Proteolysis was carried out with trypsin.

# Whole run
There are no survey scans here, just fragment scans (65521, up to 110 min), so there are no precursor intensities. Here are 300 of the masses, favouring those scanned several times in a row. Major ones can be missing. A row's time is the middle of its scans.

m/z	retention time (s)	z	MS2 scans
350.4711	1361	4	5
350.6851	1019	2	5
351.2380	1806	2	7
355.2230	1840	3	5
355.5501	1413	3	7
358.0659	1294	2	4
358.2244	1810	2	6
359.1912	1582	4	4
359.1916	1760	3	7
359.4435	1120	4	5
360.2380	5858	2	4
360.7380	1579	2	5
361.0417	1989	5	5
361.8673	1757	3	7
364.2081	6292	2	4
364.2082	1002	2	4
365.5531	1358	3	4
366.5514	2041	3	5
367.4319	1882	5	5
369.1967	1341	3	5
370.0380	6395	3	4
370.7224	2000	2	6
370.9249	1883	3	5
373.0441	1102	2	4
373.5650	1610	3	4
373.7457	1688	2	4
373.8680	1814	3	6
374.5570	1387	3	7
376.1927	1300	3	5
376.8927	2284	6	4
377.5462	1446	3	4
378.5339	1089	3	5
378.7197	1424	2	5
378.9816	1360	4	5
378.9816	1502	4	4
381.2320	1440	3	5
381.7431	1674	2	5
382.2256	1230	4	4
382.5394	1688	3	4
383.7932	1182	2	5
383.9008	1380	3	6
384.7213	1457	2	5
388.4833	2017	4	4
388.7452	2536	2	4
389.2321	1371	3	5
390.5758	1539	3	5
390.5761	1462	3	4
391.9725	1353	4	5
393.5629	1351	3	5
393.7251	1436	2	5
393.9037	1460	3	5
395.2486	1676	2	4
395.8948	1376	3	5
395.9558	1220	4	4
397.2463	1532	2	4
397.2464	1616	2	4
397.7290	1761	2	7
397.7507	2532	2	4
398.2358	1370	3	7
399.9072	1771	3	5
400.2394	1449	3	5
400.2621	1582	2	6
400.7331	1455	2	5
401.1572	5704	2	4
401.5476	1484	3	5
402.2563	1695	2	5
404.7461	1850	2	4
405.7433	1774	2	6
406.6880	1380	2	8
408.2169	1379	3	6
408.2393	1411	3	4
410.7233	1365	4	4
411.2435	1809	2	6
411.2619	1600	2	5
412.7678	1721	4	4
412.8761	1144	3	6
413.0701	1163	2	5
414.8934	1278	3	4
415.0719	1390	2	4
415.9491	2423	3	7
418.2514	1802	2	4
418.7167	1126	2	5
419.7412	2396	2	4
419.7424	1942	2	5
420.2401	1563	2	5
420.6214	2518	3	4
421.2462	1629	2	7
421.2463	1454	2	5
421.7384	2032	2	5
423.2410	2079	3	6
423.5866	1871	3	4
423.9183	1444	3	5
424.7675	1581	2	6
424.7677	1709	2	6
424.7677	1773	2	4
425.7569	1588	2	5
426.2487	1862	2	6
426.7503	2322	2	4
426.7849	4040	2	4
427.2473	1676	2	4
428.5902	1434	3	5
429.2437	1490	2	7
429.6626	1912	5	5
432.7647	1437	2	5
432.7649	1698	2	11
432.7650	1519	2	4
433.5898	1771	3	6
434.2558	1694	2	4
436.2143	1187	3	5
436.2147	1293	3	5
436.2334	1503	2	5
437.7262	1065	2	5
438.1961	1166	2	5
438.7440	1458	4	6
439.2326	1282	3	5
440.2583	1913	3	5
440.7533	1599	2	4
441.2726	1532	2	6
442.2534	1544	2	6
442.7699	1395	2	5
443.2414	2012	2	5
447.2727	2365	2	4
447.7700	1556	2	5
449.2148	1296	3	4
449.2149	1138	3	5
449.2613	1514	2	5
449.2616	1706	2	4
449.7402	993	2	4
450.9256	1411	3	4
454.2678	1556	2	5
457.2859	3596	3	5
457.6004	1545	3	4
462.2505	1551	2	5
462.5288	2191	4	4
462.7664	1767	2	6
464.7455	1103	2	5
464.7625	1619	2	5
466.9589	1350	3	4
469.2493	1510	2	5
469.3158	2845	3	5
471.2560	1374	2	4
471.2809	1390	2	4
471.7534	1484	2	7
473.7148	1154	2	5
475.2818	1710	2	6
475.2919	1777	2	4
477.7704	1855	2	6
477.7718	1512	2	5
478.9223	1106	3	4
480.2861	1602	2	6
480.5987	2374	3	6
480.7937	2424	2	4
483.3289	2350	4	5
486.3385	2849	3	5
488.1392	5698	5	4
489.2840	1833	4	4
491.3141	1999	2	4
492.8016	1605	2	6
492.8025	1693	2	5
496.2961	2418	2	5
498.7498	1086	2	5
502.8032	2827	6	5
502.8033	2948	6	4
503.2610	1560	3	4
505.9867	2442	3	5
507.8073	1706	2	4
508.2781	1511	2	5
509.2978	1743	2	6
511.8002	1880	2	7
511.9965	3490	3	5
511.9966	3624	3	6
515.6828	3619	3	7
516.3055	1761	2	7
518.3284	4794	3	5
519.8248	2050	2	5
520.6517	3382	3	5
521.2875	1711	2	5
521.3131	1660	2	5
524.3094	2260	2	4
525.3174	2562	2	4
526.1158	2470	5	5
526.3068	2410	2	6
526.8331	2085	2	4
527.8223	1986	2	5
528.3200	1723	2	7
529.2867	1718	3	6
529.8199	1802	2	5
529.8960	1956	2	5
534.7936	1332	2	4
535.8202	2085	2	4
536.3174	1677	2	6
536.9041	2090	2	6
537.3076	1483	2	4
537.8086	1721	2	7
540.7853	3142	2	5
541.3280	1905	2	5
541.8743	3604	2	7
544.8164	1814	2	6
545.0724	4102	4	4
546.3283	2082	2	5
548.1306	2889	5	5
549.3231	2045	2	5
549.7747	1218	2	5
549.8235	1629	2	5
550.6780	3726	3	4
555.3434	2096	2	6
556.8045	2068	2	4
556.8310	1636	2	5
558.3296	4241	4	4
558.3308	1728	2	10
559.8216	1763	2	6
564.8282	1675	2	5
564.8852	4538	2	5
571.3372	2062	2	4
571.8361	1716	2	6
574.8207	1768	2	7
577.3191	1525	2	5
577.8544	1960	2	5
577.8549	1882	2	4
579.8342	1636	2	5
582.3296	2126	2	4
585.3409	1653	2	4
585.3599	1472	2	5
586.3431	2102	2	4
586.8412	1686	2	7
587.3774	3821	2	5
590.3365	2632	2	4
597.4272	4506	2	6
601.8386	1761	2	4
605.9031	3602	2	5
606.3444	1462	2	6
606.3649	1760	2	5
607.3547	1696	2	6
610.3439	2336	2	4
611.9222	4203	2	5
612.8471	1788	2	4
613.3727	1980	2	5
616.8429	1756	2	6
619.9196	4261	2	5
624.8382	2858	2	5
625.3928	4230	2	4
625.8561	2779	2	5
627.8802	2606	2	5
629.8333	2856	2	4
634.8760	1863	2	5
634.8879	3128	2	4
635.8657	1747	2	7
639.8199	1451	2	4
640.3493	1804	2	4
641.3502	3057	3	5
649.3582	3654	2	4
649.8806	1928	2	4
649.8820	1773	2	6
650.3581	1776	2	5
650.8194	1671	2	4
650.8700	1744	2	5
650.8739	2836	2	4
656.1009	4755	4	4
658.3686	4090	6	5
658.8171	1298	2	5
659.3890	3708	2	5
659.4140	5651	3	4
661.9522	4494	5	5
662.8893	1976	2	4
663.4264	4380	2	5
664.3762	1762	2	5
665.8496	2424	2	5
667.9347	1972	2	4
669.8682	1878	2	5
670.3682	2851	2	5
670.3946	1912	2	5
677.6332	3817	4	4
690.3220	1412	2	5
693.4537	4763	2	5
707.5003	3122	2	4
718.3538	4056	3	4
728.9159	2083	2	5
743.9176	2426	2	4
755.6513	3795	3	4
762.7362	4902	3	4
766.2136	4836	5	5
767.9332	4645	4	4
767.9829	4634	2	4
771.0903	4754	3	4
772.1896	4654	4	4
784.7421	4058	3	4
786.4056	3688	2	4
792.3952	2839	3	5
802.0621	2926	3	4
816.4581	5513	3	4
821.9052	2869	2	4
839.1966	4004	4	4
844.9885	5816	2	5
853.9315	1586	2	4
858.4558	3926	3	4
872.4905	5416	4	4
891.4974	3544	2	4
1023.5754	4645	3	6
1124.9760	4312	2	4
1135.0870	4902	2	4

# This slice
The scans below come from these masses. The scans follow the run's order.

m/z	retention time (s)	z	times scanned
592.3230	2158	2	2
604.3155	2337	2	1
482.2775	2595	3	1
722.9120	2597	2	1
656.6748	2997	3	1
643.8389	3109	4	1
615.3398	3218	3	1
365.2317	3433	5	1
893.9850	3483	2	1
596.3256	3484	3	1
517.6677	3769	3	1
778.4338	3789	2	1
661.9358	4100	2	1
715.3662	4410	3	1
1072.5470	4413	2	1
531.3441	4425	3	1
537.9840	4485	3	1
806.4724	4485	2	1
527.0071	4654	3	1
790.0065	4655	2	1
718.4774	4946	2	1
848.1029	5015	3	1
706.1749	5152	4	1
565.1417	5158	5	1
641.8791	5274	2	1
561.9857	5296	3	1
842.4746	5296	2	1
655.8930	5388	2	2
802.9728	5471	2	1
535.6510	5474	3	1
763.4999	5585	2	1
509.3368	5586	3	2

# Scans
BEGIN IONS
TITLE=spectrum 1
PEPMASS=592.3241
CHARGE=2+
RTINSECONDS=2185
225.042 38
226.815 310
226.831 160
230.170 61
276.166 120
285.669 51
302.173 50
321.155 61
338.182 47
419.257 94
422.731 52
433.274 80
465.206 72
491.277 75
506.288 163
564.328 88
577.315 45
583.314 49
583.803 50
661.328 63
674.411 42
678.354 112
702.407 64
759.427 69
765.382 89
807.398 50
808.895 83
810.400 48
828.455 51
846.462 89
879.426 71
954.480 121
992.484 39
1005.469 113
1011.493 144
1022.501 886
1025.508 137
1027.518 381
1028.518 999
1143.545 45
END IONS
Likeliest peptide: [TMTpro]-NSPVGSYR (0.85)
Identified fragments:
mz,ion
321.155,y2-NH3
338.182,y2
419.257,b1
465.206,y4-NH3
506.288,b2
583.314,prec-H2O++
583.803,prec-NH3++
661.328,y6-NH3
674.411,a4
678.354,y6
702.407,b4
759.427,b5
765.382,y7
828.455,b6-H2O
846.462,b6
992.484,b7-NH3

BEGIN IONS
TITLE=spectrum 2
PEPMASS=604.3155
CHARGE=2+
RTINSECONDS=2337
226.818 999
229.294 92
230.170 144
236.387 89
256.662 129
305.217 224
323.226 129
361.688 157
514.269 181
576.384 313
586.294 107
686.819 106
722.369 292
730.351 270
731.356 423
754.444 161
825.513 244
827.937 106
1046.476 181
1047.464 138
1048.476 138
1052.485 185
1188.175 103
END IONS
Likeliest peptide: unknown

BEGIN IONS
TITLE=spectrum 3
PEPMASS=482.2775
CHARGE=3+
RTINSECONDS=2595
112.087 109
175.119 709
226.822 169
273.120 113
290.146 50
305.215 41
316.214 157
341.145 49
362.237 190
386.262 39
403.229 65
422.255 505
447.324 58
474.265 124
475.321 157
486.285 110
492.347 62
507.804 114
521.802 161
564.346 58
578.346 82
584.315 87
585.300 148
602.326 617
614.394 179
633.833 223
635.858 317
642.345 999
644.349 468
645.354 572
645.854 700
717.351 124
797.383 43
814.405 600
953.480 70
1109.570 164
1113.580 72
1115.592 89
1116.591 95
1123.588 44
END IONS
Likeliest peptide: [TMTpro]-GIRPDQALDR (0.99)
Identified fragments:
mz,ion
112.087,imm R-NH3
175.119,y1
273.120,y2-NH3
290.146,y2
305.215,cleaved tag
316.214,b3++
341.145,int PDQ
362.237,b1
403.229,y3
422.255,b5++
447.324,a2
474.265,y4
475.321,b2
486.285,b6++
521.802,b7++
578.346,b8++
584.315,y5-H2O
585.300,y5-NH3
602.326,y5
614.394,b3-NH3
635.858,b9++
717.351,y6
797.383,y7-NH3
814.405,y7
953.480,y8-NH3

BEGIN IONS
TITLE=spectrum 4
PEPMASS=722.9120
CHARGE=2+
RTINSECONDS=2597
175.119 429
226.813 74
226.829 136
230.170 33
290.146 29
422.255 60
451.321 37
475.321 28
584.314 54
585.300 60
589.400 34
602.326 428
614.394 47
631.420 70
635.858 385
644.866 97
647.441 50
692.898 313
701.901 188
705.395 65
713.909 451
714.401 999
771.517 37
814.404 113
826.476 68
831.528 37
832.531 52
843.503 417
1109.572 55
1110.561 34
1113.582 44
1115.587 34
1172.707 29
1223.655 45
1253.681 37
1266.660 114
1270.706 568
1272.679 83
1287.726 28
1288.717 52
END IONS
The same neutral mass as scan 3, at another charge and at about the same time. The peaks in common include scan 3's b2, b5++, b9++, y1, y2, y5 and y7.
Likeliest peptide: [TMTpro]-GIRPDQALDR (0.99)
Identified fragments:
mz,ion
175.119,y1
290.146,y2
422.255,b5++
475.321,b2
584.314,y5-H2O
585.300,y5-NH3
602.326,y5
614.394,b3-NH3
631.420,b3
635.858,b9++
713.909,prec-H2O++
714.401,prec-NH3++
814.404,y7
826.476,b5-NH3
843.503,b5
1253.681,b9-NH3
1270.706,b9

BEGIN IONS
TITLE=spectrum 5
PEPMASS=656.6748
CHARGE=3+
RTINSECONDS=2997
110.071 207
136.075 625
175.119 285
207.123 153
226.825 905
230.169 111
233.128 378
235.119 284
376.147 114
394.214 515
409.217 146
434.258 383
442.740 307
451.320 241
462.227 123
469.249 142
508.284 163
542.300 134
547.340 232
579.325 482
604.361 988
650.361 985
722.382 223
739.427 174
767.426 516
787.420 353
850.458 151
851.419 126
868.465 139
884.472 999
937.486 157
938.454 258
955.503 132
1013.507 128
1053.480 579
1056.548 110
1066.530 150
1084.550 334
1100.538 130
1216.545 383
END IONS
Likeliest peptide: [TMTpro]-ELGYTSEPHAAVAYR (0.99)
Identified fragments:
mz,ion
110.071,imm H
136.075,imm Y
175.119,y1
207.123,int PH-CO
235.119,int PH
394.214,y7++
409.217,y3
434.258,b1
442.740,y8++
508.284,y4
547.340,b2
579.325,y5
604.361,b3
650.361,y6
739.427,a4
767.426,b4
787.420,y7
850.458,b5-H2O
868.465,b5
884.472,y8
937.486,b6-H2O
955.503,b6
1013.507,y9
1056.548,a7
1066.530,b7-H2O
1084.550,b7
1100.538,y10

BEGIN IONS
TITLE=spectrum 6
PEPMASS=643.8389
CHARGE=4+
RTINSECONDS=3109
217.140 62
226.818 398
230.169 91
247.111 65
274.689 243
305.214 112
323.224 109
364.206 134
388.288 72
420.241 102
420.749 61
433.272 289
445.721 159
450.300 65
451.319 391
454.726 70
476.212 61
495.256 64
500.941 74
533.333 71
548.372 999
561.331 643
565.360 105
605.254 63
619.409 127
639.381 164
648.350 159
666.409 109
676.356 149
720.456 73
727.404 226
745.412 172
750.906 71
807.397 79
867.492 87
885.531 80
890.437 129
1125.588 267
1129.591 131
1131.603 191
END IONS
Likeliest peptide: [TMTpro]-QQPSISDSTPSYQETAPK[TMTpro] (0.90)
Identified fragments:
mz,ion
274.689,y2++
305.214,cleaved tag
433.272,b1
451.319,y1
476.212,int PSYQ
533.333,a2
548.372,y2
561.331,b2
605.254,int PSYQE
619.409,y3
720.456,y4
727.404,b4-H2O
745.412,b4

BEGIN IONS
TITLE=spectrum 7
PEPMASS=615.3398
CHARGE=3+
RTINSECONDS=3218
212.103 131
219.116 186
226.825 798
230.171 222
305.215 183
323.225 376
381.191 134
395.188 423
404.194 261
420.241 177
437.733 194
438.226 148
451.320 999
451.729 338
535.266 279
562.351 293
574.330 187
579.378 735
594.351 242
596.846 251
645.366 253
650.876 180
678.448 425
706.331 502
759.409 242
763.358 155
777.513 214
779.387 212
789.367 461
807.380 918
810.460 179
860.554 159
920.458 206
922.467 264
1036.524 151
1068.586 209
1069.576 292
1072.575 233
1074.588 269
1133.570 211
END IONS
Likeliest peptide: [TMTpro]-DDGNTIM[Oxidation]VVQK[TMTpro] (0.99)
Identified fragments:
mz,ion
305.215,cleaved tag
420.241,b1
451.320,y1
535.266,b2
562.351,y2-NH3
579.378,y2
678.448,y3
706.331,b4
777.513,y4
779.387,a5
789.367,b5-H2O
807.380,b5
860.554,y5-CH4SO
920.458,b6

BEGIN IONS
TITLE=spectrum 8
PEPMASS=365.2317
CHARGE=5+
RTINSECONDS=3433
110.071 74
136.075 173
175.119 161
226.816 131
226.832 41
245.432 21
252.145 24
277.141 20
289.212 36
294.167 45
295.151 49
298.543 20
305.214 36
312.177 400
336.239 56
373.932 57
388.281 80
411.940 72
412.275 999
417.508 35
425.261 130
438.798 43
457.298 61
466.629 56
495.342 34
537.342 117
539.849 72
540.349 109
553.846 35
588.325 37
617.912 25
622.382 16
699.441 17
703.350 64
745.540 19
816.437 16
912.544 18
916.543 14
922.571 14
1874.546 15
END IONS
Likeliest peptide: [TMTpro]-RK[TMTpro]LLDYLHR (0.98)
Identified fragments:
mz,ion
110.071,imm H
136.075,imm Y
175.119,y1
294.167,y2-H2O
295.151,y2-NH3
298.543,b2+++
305.214,cleaved tag
312.177,y2
336.239,b3+++
373.932,b4+++
412.275,b5+++
425.261,y3
438.798,b2-NH3++
466.629,b6+++
495.342,b3-NH3++
588.325,y4
617.912,b5++
699.441,b6++
703.350,y5
816.437,y6

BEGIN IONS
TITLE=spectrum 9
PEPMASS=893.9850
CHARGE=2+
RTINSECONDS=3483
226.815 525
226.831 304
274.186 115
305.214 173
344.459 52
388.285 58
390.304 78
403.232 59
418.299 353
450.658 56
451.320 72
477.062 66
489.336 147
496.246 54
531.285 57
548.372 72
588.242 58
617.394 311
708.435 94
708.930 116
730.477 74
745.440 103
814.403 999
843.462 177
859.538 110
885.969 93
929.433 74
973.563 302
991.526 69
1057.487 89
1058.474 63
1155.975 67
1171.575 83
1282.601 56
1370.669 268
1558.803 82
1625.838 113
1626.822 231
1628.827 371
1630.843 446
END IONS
Likeliest peptide: [TMTpro]-LAQLQDGPEQEVR (0.99)
Identified fragments:
mz,ion
274.186,y2
305.214,cleaved tag
390.304,a1
403.232,y3
418.299,b1
489.336,b2
531.285,y4
617.394,b3
730.477,b4
814.403,y7
929.433,y8
973.563,b6
1057.487,y9

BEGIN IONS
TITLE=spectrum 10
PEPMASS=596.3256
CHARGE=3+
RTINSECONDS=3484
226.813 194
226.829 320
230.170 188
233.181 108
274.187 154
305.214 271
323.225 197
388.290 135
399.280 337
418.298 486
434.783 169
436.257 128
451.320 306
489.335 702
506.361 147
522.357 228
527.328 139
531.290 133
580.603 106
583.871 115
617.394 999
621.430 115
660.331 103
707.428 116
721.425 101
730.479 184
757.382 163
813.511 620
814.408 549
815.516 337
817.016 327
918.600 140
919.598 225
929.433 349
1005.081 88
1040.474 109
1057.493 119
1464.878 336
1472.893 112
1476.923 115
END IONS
Same neutral mass as scan 9, at another charge and at about the same time. Shared peaks include that scan's b2, b3, b4, y2, y4, y7, y8 and y9.
Likeliest peptide: [TMTpro]-LAQLQDGPEQEVR (0.99)
Identified fragments:
mz,ion
274.187,y2
305.214,cleaved tag
418.298,b1
489.335,b2
531.290,y4
617.394,b3
660.331,y5
730.479,b4
757.382,y6
814.408,y7
929.433,y8
1040.474,y9-NH3
1057.493,y9

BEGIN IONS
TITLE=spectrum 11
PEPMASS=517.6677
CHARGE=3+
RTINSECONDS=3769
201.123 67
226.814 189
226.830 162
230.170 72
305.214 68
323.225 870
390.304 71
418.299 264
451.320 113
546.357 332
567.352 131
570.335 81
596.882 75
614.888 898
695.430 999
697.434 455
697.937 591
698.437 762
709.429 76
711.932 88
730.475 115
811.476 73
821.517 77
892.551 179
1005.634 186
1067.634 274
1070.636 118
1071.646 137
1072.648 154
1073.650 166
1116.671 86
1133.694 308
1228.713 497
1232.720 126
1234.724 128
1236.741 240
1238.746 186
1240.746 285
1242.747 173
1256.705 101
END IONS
Likeliest peptide: [TMTpro]-IQALDRVK[TMTpro] (0.95)
Identified fragments:
mz,ion
305.214,cleaved tag
390.304,a1
418.299,b1
451.320,y1
546.357,b2
567.352,y7++
730.475,b4
821.517,y4
1005.634,y6
1116.671,y7-NH3
1133.694,y7

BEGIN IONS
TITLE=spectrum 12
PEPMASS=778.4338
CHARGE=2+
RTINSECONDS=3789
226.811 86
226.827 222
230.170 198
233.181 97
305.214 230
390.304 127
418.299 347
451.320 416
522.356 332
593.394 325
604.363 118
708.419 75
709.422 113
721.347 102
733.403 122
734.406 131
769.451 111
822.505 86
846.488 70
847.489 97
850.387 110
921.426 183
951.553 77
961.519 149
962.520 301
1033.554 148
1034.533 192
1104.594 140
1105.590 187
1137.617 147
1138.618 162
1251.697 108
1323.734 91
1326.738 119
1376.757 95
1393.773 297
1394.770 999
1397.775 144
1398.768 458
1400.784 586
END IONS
Likeliest peptide: [TMTpro]-WDDEAIAK[TMTpro] (0.90)
Identified fragments:
mz,ion
305.214,cleaved tag
451.320,y1
522.356,y2
721.347,b3
850.387,b4
921.426,b5
Further peaks fit a co-eluting peptide: [TMTpro]-LGEELDAAK[TMTpro]/2 at m/z 777.45, with y3 593.394, b3 604.363, y4 708.419, b4 733.403, b5 846.488, b6 961.519

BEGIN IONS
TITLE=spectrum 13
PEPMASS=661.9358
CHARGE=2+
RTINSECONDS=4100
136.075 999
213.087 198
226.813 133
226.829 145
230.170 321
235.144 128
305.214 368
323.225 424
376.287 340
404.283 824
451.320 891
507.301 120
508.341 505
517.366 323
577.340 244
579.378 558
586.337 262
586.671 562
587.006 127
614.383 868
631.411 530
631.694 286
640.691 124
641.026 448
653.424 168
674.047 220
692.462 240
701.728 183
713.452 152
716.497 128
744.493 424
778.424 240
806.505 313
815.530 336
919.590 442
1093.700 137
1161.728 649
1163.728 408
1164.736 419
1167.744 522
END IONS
Likeliest peptide: [TMTpro]-VLNLAGK[TMTpro] (0.99)
Identified fragments:
mz,ion
305.214,cleaved tag
376.287,a1
404.283,b1
451.320,y1
508.341,y2
517.366,b2
579.378,y3
614.383,b3-NH3
631.411,b3
653.424,prec-NH3++
692.462,y4
716.497,a4
744.493,b4
806.505,y5
815.530,b5
919.590,y6

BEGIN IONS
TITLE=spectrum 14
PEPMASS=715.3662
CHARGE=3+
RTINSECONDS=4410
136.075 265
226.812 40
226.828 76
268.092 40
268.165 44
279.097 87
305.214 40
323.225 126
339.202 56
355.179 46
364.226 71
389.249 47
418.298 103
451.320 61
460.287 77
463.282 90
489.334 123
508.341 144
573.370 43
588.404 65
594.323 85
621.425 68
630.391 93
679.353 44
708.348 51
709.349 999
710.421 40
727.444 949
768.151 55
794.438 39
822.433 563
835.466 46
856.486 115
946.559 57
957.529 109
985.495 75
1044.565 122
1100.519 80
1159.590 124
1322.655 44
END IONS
Likeliest peptide: [TMTpro]-GTMDIYDSTEPGLALTR (0.99)
Identified fragments:
mz,ion
136.075,imm Y
268.165,int PGL
279.097,int YD
305.214,cleaved tag
339.202,int PGLA
364.226,y7++
389.249,y3
460.287,y4
463.282,b2
573.370,y5
594.323,b3
630.391,y6
709.349,b4
710.421,y7-NH3
727.444,y7
794.438,a5
822.433,b5
856.486,y8
957.529,y9
985.495,b6
1044.565,y10
1100.519,b7
1159.590,y11
1322.655,y12

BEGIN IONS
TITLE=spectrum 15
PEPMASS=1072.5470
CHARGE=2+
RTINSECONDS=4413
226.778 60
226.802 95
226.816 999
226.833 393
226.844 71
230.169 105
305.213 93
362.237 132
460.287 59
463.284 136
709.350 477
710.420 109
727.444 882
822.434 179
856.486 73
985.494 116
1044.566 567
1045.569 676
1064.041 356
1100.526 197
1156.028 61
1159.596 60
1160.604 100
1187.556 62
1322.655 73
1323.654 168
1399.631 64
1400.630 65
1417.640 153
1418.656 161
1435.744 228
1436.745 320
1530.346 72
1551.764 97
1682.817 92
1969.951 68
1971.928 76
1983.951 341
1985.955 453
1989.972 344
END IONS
The same neutral mass as scan 14, at another charge and at about the same time. Shared peaks include that scan's b6, b7, y4, y7, y8, y10, y11 and y12.
Likeliest peptide: [TMTpro]-GTMDIYDSTEPGLALTR (0.99)
Identified fragments:
mz,ion
305.213,cleaved tag
362.237,b1
460.287,y4
463.284,b2
709.350,b4
710.420,y7-NH3
727.444,y7
822.434,b5
856.486,y8
985.494,b6
1044.566,y10
1045.569,y10 isotope
1064.041,prec-NH3++
1100.526,b7
1159.596,y11
1187.556,b8
1322.655,y12
1399.631,b10-H2O
1400.630,b10-H2O isotope
1417.640,b10
1435.744,y13
1436.745,y13 isotope
1969.951,b16

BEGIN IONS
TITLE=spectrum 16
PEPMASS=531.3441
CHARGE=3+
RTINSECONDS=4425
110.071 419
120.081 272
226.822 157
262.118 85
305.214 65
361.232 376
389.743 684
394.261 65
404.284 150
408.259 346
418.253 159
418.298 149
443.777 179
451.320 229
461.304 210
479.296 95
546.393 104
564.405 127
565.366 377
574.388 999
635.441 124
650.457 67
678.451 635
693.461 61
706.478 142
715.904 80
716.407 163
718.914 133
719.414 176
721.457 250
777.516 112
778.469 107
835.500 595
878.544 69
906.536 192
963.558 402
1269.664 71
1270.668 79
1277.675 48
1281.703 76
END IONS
Likeliest peptide: [TMTpro]-LFLHAAALK[TMTpro] (0.99)
Identified fragments:
mz,ion
110.071,imm H
120.081,imm F
305.214,cleaved tag
408.259,b4++
418.298,b1
443.777,b5++
451.320,y1
479.296,b6++
546.393,y2-H2O
564.405,y2
565.366,b2
635.441,y3
650.457,a3
678.451,b3
706.478,y4
777.516,y5

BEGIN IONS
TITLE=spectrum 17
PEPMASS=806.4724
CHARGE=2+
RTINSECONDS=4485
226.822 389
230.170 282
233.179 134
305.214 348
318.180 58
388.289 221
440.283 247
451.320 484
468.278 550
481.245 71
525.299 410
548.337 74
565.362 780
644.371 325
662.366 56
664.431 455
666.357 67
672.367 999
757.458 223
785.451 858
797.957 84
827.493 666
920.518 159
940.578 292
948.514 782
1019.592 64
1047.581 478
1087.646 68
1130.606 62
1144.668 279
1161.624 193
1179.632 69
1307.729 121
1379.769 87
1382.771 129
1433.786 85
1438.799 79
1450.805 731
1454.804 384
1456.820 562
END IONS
Likeliest peptide: [TMTpro]-YGFIYVNK[TMTpro] (0.99)
Identified fragments:
mz,ion
305.214,cleaved tag
318.180,int GFI
440.283,a1
451.320,y1
468.278,b1
481.245,int GFIY
525.299,b2
548.337,y2-NH3
565.362,y2
644.371,a3
664.431,y3
672.367,b3
757.458,a4
785.451,b4
797.957,prec-NH3++
827.493,y4
920.518,a5
940.578,y5
948.514,b5
1019.592,a6
1047.581,b6
1087.646,y6
1144.668,y7
1161.624,b7

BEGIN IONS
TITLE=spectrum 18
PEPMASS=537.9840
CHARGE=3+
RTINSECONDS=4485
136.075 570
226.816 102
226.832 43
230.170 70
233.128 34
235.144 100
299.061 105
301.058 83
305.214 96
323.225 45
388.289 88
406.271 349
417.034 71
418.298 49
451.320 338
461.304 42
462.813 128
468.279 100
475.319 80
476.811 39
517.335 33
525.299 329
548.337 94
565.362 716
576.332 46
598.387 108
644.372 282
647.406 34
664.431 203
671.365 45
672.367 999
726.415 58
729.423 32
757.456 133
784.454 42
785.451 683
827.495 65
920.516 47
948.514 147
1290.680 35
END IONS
The same neutral mass as scan 17, in a different charge state and at about the same time. The peaks in common include scan 17's b2, b3, b4, b5, y1, y2, y3 and y4.
Likeliest peptide: [TMTpro]-YGFIYVNK[TMTpro] (0.99)
Identified fragments:
mz,ion
136.075,imm Y
305.214,cleaved tag
451.320,y1
468.279,b1
525.299,b2
548.337,y2-NH3
565.362,y2
644.372,a3
647.406,y3-NH3
664.431,y3
672.367,b3
757.456,a4
785.451,b4
827.495,y4
920.516,a5
948.514,b5

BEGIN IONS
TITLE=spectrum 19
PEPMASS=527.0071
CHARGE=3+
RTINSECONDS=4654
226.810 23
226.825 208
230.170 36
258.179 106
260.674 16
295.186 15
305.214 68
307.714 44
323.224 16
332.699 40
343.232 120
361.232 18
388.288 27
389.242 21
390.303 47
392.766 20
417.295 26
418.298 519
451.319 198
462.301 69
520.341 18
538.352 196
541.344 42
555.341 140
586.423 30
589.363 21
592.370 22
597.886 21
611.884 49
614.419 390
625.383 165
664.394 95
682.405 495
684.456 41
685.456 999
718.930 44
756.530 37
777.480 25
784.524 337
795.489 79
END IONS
Likeliest peptide: [TMTpro]-LPVAVLGSSK[TMTpro] (0.99)
Identified fragments:
mz,ion
260.674,y2-H2O++
305.214,cleaved tag
332.699,y4-H2O++
389.242,y5-H2O++
390.303,a1
418.298,b1
451.319,y1
520.341,y2-H2O
538.352,y2
586.423,a3
614.419,b3
625.383,y3
664.394,y4-H2O
682.405,y4
685.456,b4
756.530,a5
777.480,y5-H2O
784.524,b5
795.489,y5

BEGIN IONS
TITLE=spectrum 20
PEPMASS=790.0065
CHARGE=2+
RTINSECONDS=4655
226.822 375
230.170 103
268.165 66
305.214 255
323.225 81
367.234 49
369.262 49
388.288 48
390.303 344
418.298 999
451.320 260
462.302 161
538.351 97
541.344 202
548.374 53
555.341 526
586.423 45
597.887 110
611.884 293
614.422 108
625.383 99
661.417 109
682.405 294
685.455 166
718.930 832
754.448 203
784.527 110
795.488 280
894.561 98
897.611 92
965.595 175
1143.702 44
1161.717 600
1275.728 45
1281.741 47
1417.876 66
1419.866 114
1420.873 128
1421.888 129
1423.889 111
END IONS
The same neutral mass as scan 19, in a different charge state and at about the same time. The peaks in common include scan 19's b3, b4, b5, y1, y2, y3, y4 and y5.
Likeliest peptide: [TMTpro]-LPVAVLGSSK[TMTpro] (0.99)
Identified fragments:
mz,ion
268.165,int PVA
305.214,cleaved tag
367.234,int PVAV
390.303,a1
418.298,b1
451.320,y1
538.351,y2
586.423,a3
614.422,b3
625.383,y3
682.405,y4
685.455,b4
784.527,b5
795.488,y5
894.561,y6
897.611,b6
965.595,y7
1143.702,y9-H2O
1161.717,y9

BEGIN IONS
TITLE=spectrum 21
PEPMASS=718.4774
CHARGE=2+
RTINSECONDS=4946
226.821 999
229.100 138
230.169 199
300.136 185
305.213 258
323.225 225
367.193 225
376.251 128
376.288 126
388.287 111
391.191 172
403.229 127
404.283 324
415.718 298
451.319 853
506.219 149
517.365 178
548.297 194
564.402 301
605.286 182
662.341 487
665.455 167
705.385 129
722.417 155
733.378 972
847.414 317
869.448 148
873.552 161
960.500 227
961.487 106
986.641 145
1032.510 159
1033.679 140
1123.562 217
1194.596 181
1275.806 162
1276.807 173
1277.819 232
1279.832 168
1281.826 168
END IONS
Likeliest peptide: [TMTpro]-VLQNLLK[TMTpro] (0.90)
Identified fragments:
mz,ion
305.213,cleaved tag
376.288,a1
404.283,b1
451.319,y1
517.365,b2
564.402,y2

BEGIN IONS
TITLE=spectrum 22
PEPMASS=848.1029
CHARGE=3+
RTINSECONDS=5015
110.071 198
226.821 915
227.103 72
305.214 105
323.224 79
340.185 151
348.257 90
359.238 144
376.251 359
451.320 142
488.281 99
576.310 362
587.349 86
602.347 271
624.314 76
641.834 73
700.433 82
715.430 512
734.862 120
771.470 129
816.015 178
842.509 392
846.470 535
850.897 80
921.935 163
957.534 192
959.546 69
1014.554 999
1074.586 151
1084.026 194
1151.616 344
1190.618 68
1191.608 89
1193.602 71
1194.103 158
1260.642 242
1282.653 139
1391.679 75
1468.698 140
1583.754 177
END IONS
Likeliest peptide: [TMTpro]-APELMIDGEMHGDAALVEAIR (0.99)
Identified fragments:
mz,ion
110.071,imm H
227.103,int PE
305.214,cleaved tag
340.185,int PEL
348.257,a1
359.238,y3
376.251,b1
488.281,y4
576.310,y11++
587.349,y5
602.347,b3
641.834,y12++
700.433,y6
715.430,b4
734.862,y14++
771.470,y7
842.509,y8
846.470,b5
850.897,b13++
921.935,b15++
957.534,y9
959.546,b6
1014.554,y10
1074.586,b7
1084.026,y20++
1151.616,y11
1260.642,b9
1282.653,y12
1391.679,b10
1583.754,y15

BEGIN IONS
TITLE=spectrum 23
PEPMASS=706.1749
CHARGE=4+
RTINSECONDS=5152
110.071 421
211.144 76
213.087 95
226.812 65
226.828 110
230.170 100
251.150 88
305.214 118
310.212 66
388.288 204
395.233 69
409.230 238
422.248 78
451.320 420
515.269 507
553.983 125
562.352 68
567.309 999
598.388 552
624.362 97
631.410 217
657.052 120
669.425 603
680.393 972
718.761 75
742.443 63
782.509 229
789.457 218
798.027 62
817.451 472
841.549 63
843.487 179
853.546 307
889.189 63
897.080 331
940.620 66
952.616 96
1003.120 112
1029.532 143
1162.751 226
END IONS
Likeliest peptide: [TMTpro]-FDLHPDPTK[TMTpro]PLVALAFK[TMTpro] (0.99)
Identified fragments:
mz,ion
110.071,imm H
211.144,int PL
213.087,int PD
251.150,int LH
305.214,cleaved tag
310.212,int PLV
409.230,b4++
451.320,y1
515.269,b6++
553.983,b9+++
567.309,b2
598.388,y2
631.410,int PTK[TMTpro]
657.052,b12+++
669.425,y3
680.393,b3
782.509,y4
789.457,a4
798.027,y9++
817.451,b4
841.549,int PTK[TMTpro]PL
843.487,int PDPTK[TMTpro]
853.546,y5
897.080,y11++
940.620,int PTK[TMTpro]PLV
952.616,y6
1003.120,y13++
1029.532,b6
1162.751,y8

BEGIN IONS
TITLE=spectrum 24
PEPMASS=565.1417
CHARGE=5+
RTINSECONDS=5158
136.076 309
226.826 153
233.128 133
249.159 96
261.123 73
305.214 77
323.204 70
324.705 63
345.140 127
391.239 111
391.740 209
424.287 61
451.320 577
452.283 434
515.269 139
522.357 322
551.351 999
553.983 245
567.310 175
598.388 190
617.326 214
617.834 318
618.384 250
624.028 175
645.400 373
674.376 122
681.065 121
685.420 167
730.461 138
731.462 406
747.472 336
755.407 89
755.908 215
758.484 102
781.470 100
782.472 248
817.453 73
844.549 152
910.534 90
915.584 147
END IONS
Same neutral mass as scan 23, at another charge and at about the same time. The peaks in common include scan 23's b2, b4, b6++, b9+++, y1 and y2.
Likeliest peptide: [TMTpro]-FDLHPDPTK[TMTpro]PLVALAFK[TMTpro] (0.99)
Identified fragments:
mz,ion
305.214,cleaved tag
424.287,a1
451.320,y1
452.283,b1
515.269,b6++
553.983,b9+++
567.310,b2
598.388,y2
624.028,b11+++
817.453,b4

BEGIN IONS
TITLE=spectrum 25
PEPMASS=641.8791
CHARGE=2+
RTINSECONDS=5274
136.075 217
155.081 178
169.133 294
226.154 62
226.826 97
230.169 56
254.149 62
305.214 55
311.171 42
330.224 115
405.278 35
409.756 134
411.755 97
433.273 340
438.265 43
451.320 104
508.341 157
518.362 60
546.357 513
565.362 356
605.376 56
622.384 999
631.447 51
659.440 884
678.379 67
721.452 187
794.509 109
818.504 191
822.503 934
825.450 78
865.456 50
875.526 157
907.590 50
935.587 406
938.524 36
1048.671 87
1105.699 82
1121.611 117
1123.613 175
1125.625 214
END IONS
Likeliest peptide: [TMTpro]-IMEFLAVR (0.90)
Identified fragments:
mz,ion
305.214,cleaved tag
605.376,y5
678.379,b3
825.450,b4
865.456,y7
938.524,b5
Further peaks fit a co-eluting peptide: [TMTpro]-QILYLLGPVGGGK[TMTpro]/3 at m/z 641.74, with y1 451.320, y2 508.341, b2 546.357, y3 565.362, y4 622.384, b3 659.440, y5 721.452, y6 818.504, b4 822.503, y7 875.526, b5 935.587, b6 1048.671

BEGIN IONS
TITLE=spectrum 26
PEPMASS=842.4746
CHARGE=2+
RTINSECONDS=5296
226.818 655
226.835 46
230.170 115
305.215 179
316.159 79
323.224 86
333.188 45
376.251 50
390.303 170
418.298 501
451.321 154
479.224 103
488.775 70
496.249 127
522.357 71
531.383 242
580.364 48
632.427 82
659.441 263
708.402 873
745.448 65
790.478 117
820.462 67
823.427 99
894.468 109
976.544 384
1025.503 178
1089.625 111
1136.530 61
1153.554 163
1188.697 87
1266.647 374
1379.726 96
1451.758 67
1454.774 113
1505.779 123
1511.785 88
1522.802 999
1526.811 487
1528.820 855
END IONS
Likeliest peptide: [TMTpro]-LLQMADLVYTGR (0.99)
Identified fragments:
mz,ion
305.215,cleaved tag
316.159,y3-NH3
333.188,y3
390.303,a1
418.298,b1
479.224,y4-NH3
496.249,y4
531.383,b2
659.441,b3
708.402,y6
790.478,b4
823.427,y7
894.468,y8
976.544,b6
1025.503,y9
1089.625,b7
1136.530,y10-NH3
1153.554,y10
1188.697,b8
1266.647,y11

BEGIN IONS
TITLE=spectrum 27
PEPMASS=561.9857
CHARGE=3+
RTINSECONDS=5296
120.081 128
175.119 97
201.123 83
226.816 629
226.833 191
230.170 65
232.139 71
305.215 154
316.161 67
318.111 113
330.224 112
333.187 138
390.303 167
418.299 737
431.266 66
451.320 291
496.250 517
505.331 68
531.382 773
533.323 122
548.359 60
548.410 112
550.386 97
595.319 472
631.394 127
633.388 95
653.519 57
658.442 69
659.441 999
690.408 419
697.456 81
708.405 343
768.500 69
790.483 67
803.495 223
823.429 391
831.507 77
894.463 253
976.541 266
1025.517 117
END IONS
Same neutral mass as scan 26, in a different charge state and at about the same time. Recurring here: that scan's b4, b6, y3, y4, y6, y7, y8 and y9.
Likeliest peptide: [TMTpro]-LLQMADLVYTGR (0.99)
Identified fragments:
mz,ion
175.119,y1
232.139,y2
305.215,cleaved tag
316.161,y3-NH3
318.111,int MAD
333.187,y3
390.303,a1
418.299,b1
496.250,y4
531.382,b2
595.319,y5
659.441,b3
708.405,y6
790.483,b4
823.429,y7
894.463,y8
976.541,b6
1025.517,y9

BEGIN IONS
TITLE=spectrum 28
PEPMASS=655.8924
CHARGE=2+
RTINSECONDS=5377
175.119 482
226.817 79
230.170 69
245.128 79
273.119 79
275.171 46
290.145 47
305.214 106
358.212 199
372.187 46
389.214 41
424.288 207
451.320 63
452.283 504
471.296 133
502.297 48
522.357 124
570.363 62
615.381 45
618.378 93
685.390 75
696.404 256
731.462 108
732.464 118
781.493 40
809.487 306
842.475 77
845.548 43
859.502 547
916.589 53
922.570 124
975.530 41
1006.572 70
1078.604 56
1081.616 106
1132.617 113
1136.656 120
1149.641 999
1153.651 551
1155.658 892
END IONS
Likeliest peptide: [TMTpro]-FPFLLVDR (0.99)
Identified fragments:
mz,ion
175.119,y1
245.128,int PF
273.119,y2-NH3
290.145,y2
305.214,cleaved tag
358.212,int PFL
372.187,y3-NH3
389.214,y3
424.288,a1
452.283,b1
471.296,int PFLL
502.297,y4
570.363,int PFLLV
615.381,y5
685.390,int PFLLVD
696.404,b3
781.493,a4
809.487,b4
842.475,y7-NH3
859.502,y7
922.570,b5
1136.656,b7

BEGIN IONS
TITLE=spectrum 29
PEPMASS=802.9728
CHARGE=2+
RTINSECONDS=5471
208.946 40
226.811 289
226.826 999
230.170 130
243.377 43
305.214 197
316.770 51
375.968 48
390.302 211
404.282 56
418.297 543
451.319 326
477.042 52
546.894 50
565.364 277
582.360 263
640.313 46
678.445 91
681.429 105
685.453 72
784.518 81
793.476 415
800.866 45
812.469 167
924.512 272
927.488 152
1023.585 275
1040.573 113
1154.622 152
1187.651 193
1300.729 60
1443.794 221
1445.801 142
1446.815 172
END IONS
Likeliest peptide: [TMTpro]-IFLDMVMK[TMTpro] (0.99)
Identified fragments:
mz,ion
305.214,cleaved tag
390.302,a1
418.297,b1
451.319,y1
565.364,b2
582.360,y2
678.445,b3
681.429,y3
793.476,b4
812.469,y4
924.512,b5
927.488,y5
1023.585,b6
1040.573,y6
1154.622,b7
1187.651,y7

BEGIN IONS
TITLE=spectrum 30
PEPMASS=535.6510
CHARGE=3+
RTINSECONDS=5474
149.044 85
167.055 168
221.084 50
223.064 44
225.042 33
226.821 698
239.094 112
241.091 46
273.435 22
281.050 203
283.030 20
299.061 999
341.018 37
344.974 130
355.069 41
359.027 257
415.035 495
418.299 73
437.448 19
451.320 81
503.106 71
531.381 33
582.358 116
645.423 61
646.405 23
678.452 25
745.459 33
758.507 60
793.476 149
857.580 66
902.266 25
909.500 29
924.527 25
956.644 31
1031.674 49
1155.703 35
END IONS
Same neutral mass as scan 29, in a different charge state and at about the same time. The peaks in common include scan 29's b1, b3, b4, b5, y1 and y2.
Likeliest peptide: [TMTpro]-IFLDMVMK[TMTpro] (0.90)
Identified fragments:
mz,ion
418.299,b1
451.320,y1
582.358,y2
678.452,b3
793.476,b4
924.527,b5

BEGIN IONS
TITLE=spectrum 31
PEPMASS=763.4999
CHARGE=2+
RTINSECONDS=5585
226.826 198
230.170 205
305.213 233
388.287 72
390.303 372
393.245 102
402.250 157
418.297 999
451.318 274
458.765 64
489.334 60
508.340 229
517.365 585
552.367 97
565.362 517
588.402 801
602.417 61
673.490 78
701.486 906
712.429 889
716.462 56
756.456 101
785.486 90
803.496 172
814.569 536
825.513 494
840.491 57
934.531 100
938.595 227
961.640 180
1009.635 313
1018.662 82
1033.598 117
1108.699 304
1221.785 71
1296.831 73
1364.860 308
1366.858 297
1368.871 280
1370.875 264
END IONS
Likeliest peptide: [TMTpro]-IVALIFGGK[TMTpro] (0.99)
Identified fragments:
mz,ion
305.213,cleaved tag
390.303,a1
418.297,b1
451.318,y1
508.340,y2
517.365,b2
565.362,y3
588.402,b3
673.490,a4
701.486,b4
712.429,y4
814.569,b5
825.513,y5
938.595,y6
961.640,b6
1009.635,y7
1018.662,b7
1108.699,y8
Further peaks fit a co-eluting peptide: [TMTpro]-ALLNSMVIGVTEGFTK[TMTpro]/3 at m/z 763.44, with b2 489.334, y2 552.367, b3 602.417, b4 716.462, y4 756.456, b5 803.496, b6 934.531, b7 1033.598

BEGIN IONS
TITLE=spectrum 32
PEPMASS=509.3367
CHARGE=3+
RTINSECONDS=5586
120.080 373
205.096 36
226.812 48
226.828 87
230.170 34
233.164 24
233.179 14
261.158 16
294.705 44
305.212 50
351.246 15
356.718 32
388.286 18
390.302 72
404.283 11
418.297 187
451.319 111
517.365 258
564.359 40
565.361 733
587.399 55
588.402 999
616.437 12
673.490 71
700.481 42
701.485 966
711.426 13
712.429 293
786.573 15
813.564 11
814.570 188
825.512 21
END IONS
The same neutral mass as scan 31, at another charge and at about the same time. Recurring here: that scan's b2, b3, b4, b5, y1, y3, y4 and y5.
Likeliest peptide: [TMTpro]-IVALIFGGK[TMTpro] (0.99)
Identified fragments:
mz,ion
120.080,imm F
205.096,int FG
233.164,int IF-CO
261.158,int IF
305.212,cleaved tag
356.718,y4++
390.302,a1
418.297,b1
451.319,y1
517.365,b2
565.361,y3
588.402,b3
673.490,a4
701.485,b4
712.429,y4
786.573,a5
814.570,b5
825.512,y5

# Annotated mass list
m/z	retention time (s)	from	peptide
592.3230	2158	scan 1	[TMTpro]-NSPVGSYR
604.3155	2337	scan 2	not assigned
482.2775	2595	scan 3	[TMTpro]-GIRPDQALDR
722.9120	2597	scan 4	[TMTpro]-GIRPDQALDR
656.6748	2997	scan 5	[TMTpro]-ELGYTSEPHAAVAYR
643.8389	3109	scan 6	[TMTpro]-QQPSISDSTPSYQETAPK[TMTpro]
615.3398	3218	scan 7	[TMTpro]-DDGNTIM[Oxidation]VVQK[TMTpro]
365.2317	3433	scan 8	[TMTpro]-RK[TMTpro]LLDYLHR
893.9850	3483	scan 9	[TMTpro]-LAQLQDGPEQEVR
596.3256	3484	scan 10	[TMTpro]-LAQLQDGPEQEVR
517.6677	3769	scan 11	[TMTpro]-IQALDRVK[TMTpro]
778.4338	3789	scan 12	[TMTpro]-WDDEAIAK[TMTpro]
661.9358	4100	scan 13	[TMTpro]-VLNLAGK[TMTpro]
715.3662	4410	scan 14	[TMTpro]-GTMDIYDSTEPGLALTR
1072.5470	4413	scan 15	[TMTpro]-GTMDIYDSTEPGLALTR
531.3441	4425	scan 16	[TMTpro]-LFLHAAALK[TMTpro]
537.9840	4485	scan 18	[TMTpro]-YGFIYVNK[TMTpro]
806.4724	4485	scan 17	[TMTpro]-YGFIYVNK[TMTpro]
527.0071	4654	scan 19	[TMTpro]-LPVAVLGSSK[TMTpro]
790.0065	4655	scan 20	[TMTpro]-LPVAVLGSSK[TMTpro]
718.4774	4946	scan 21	[TMTpro]-VLQNLLK[TMTpro]
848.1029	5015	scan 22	[TMTpro]-APELMIDGEMHGDAALVEAIR
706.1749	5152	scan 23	[TMTpro]-FDLHPDPTK[TMTpro]PLVALAFK[TMTpro]
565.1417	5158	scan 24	[TMTpro]-FDLHPDPTK[TMTpro]PLVALAFK[TMTpro]
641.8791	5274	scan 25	[TMTpro]-IMEFLAVR
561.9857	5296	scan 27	[TMTpro]-LLQMADLVYTGR
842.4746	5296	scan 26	[TMTpro]-LLQMADLVYTGR
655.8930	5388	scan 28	[TMTpro]-FPFLLVDR
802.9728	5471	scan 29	[TMTpro]-IFLDMVMK[TMTpro]
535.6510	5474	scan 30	[TMTpro]-IFLDMVMK[TMTpro]
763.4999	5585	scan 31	[TMTpro]-IVALIFGGK[TMTpro]
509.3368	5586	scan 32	[TMTpro]-IVALIFGGK[TMTpro]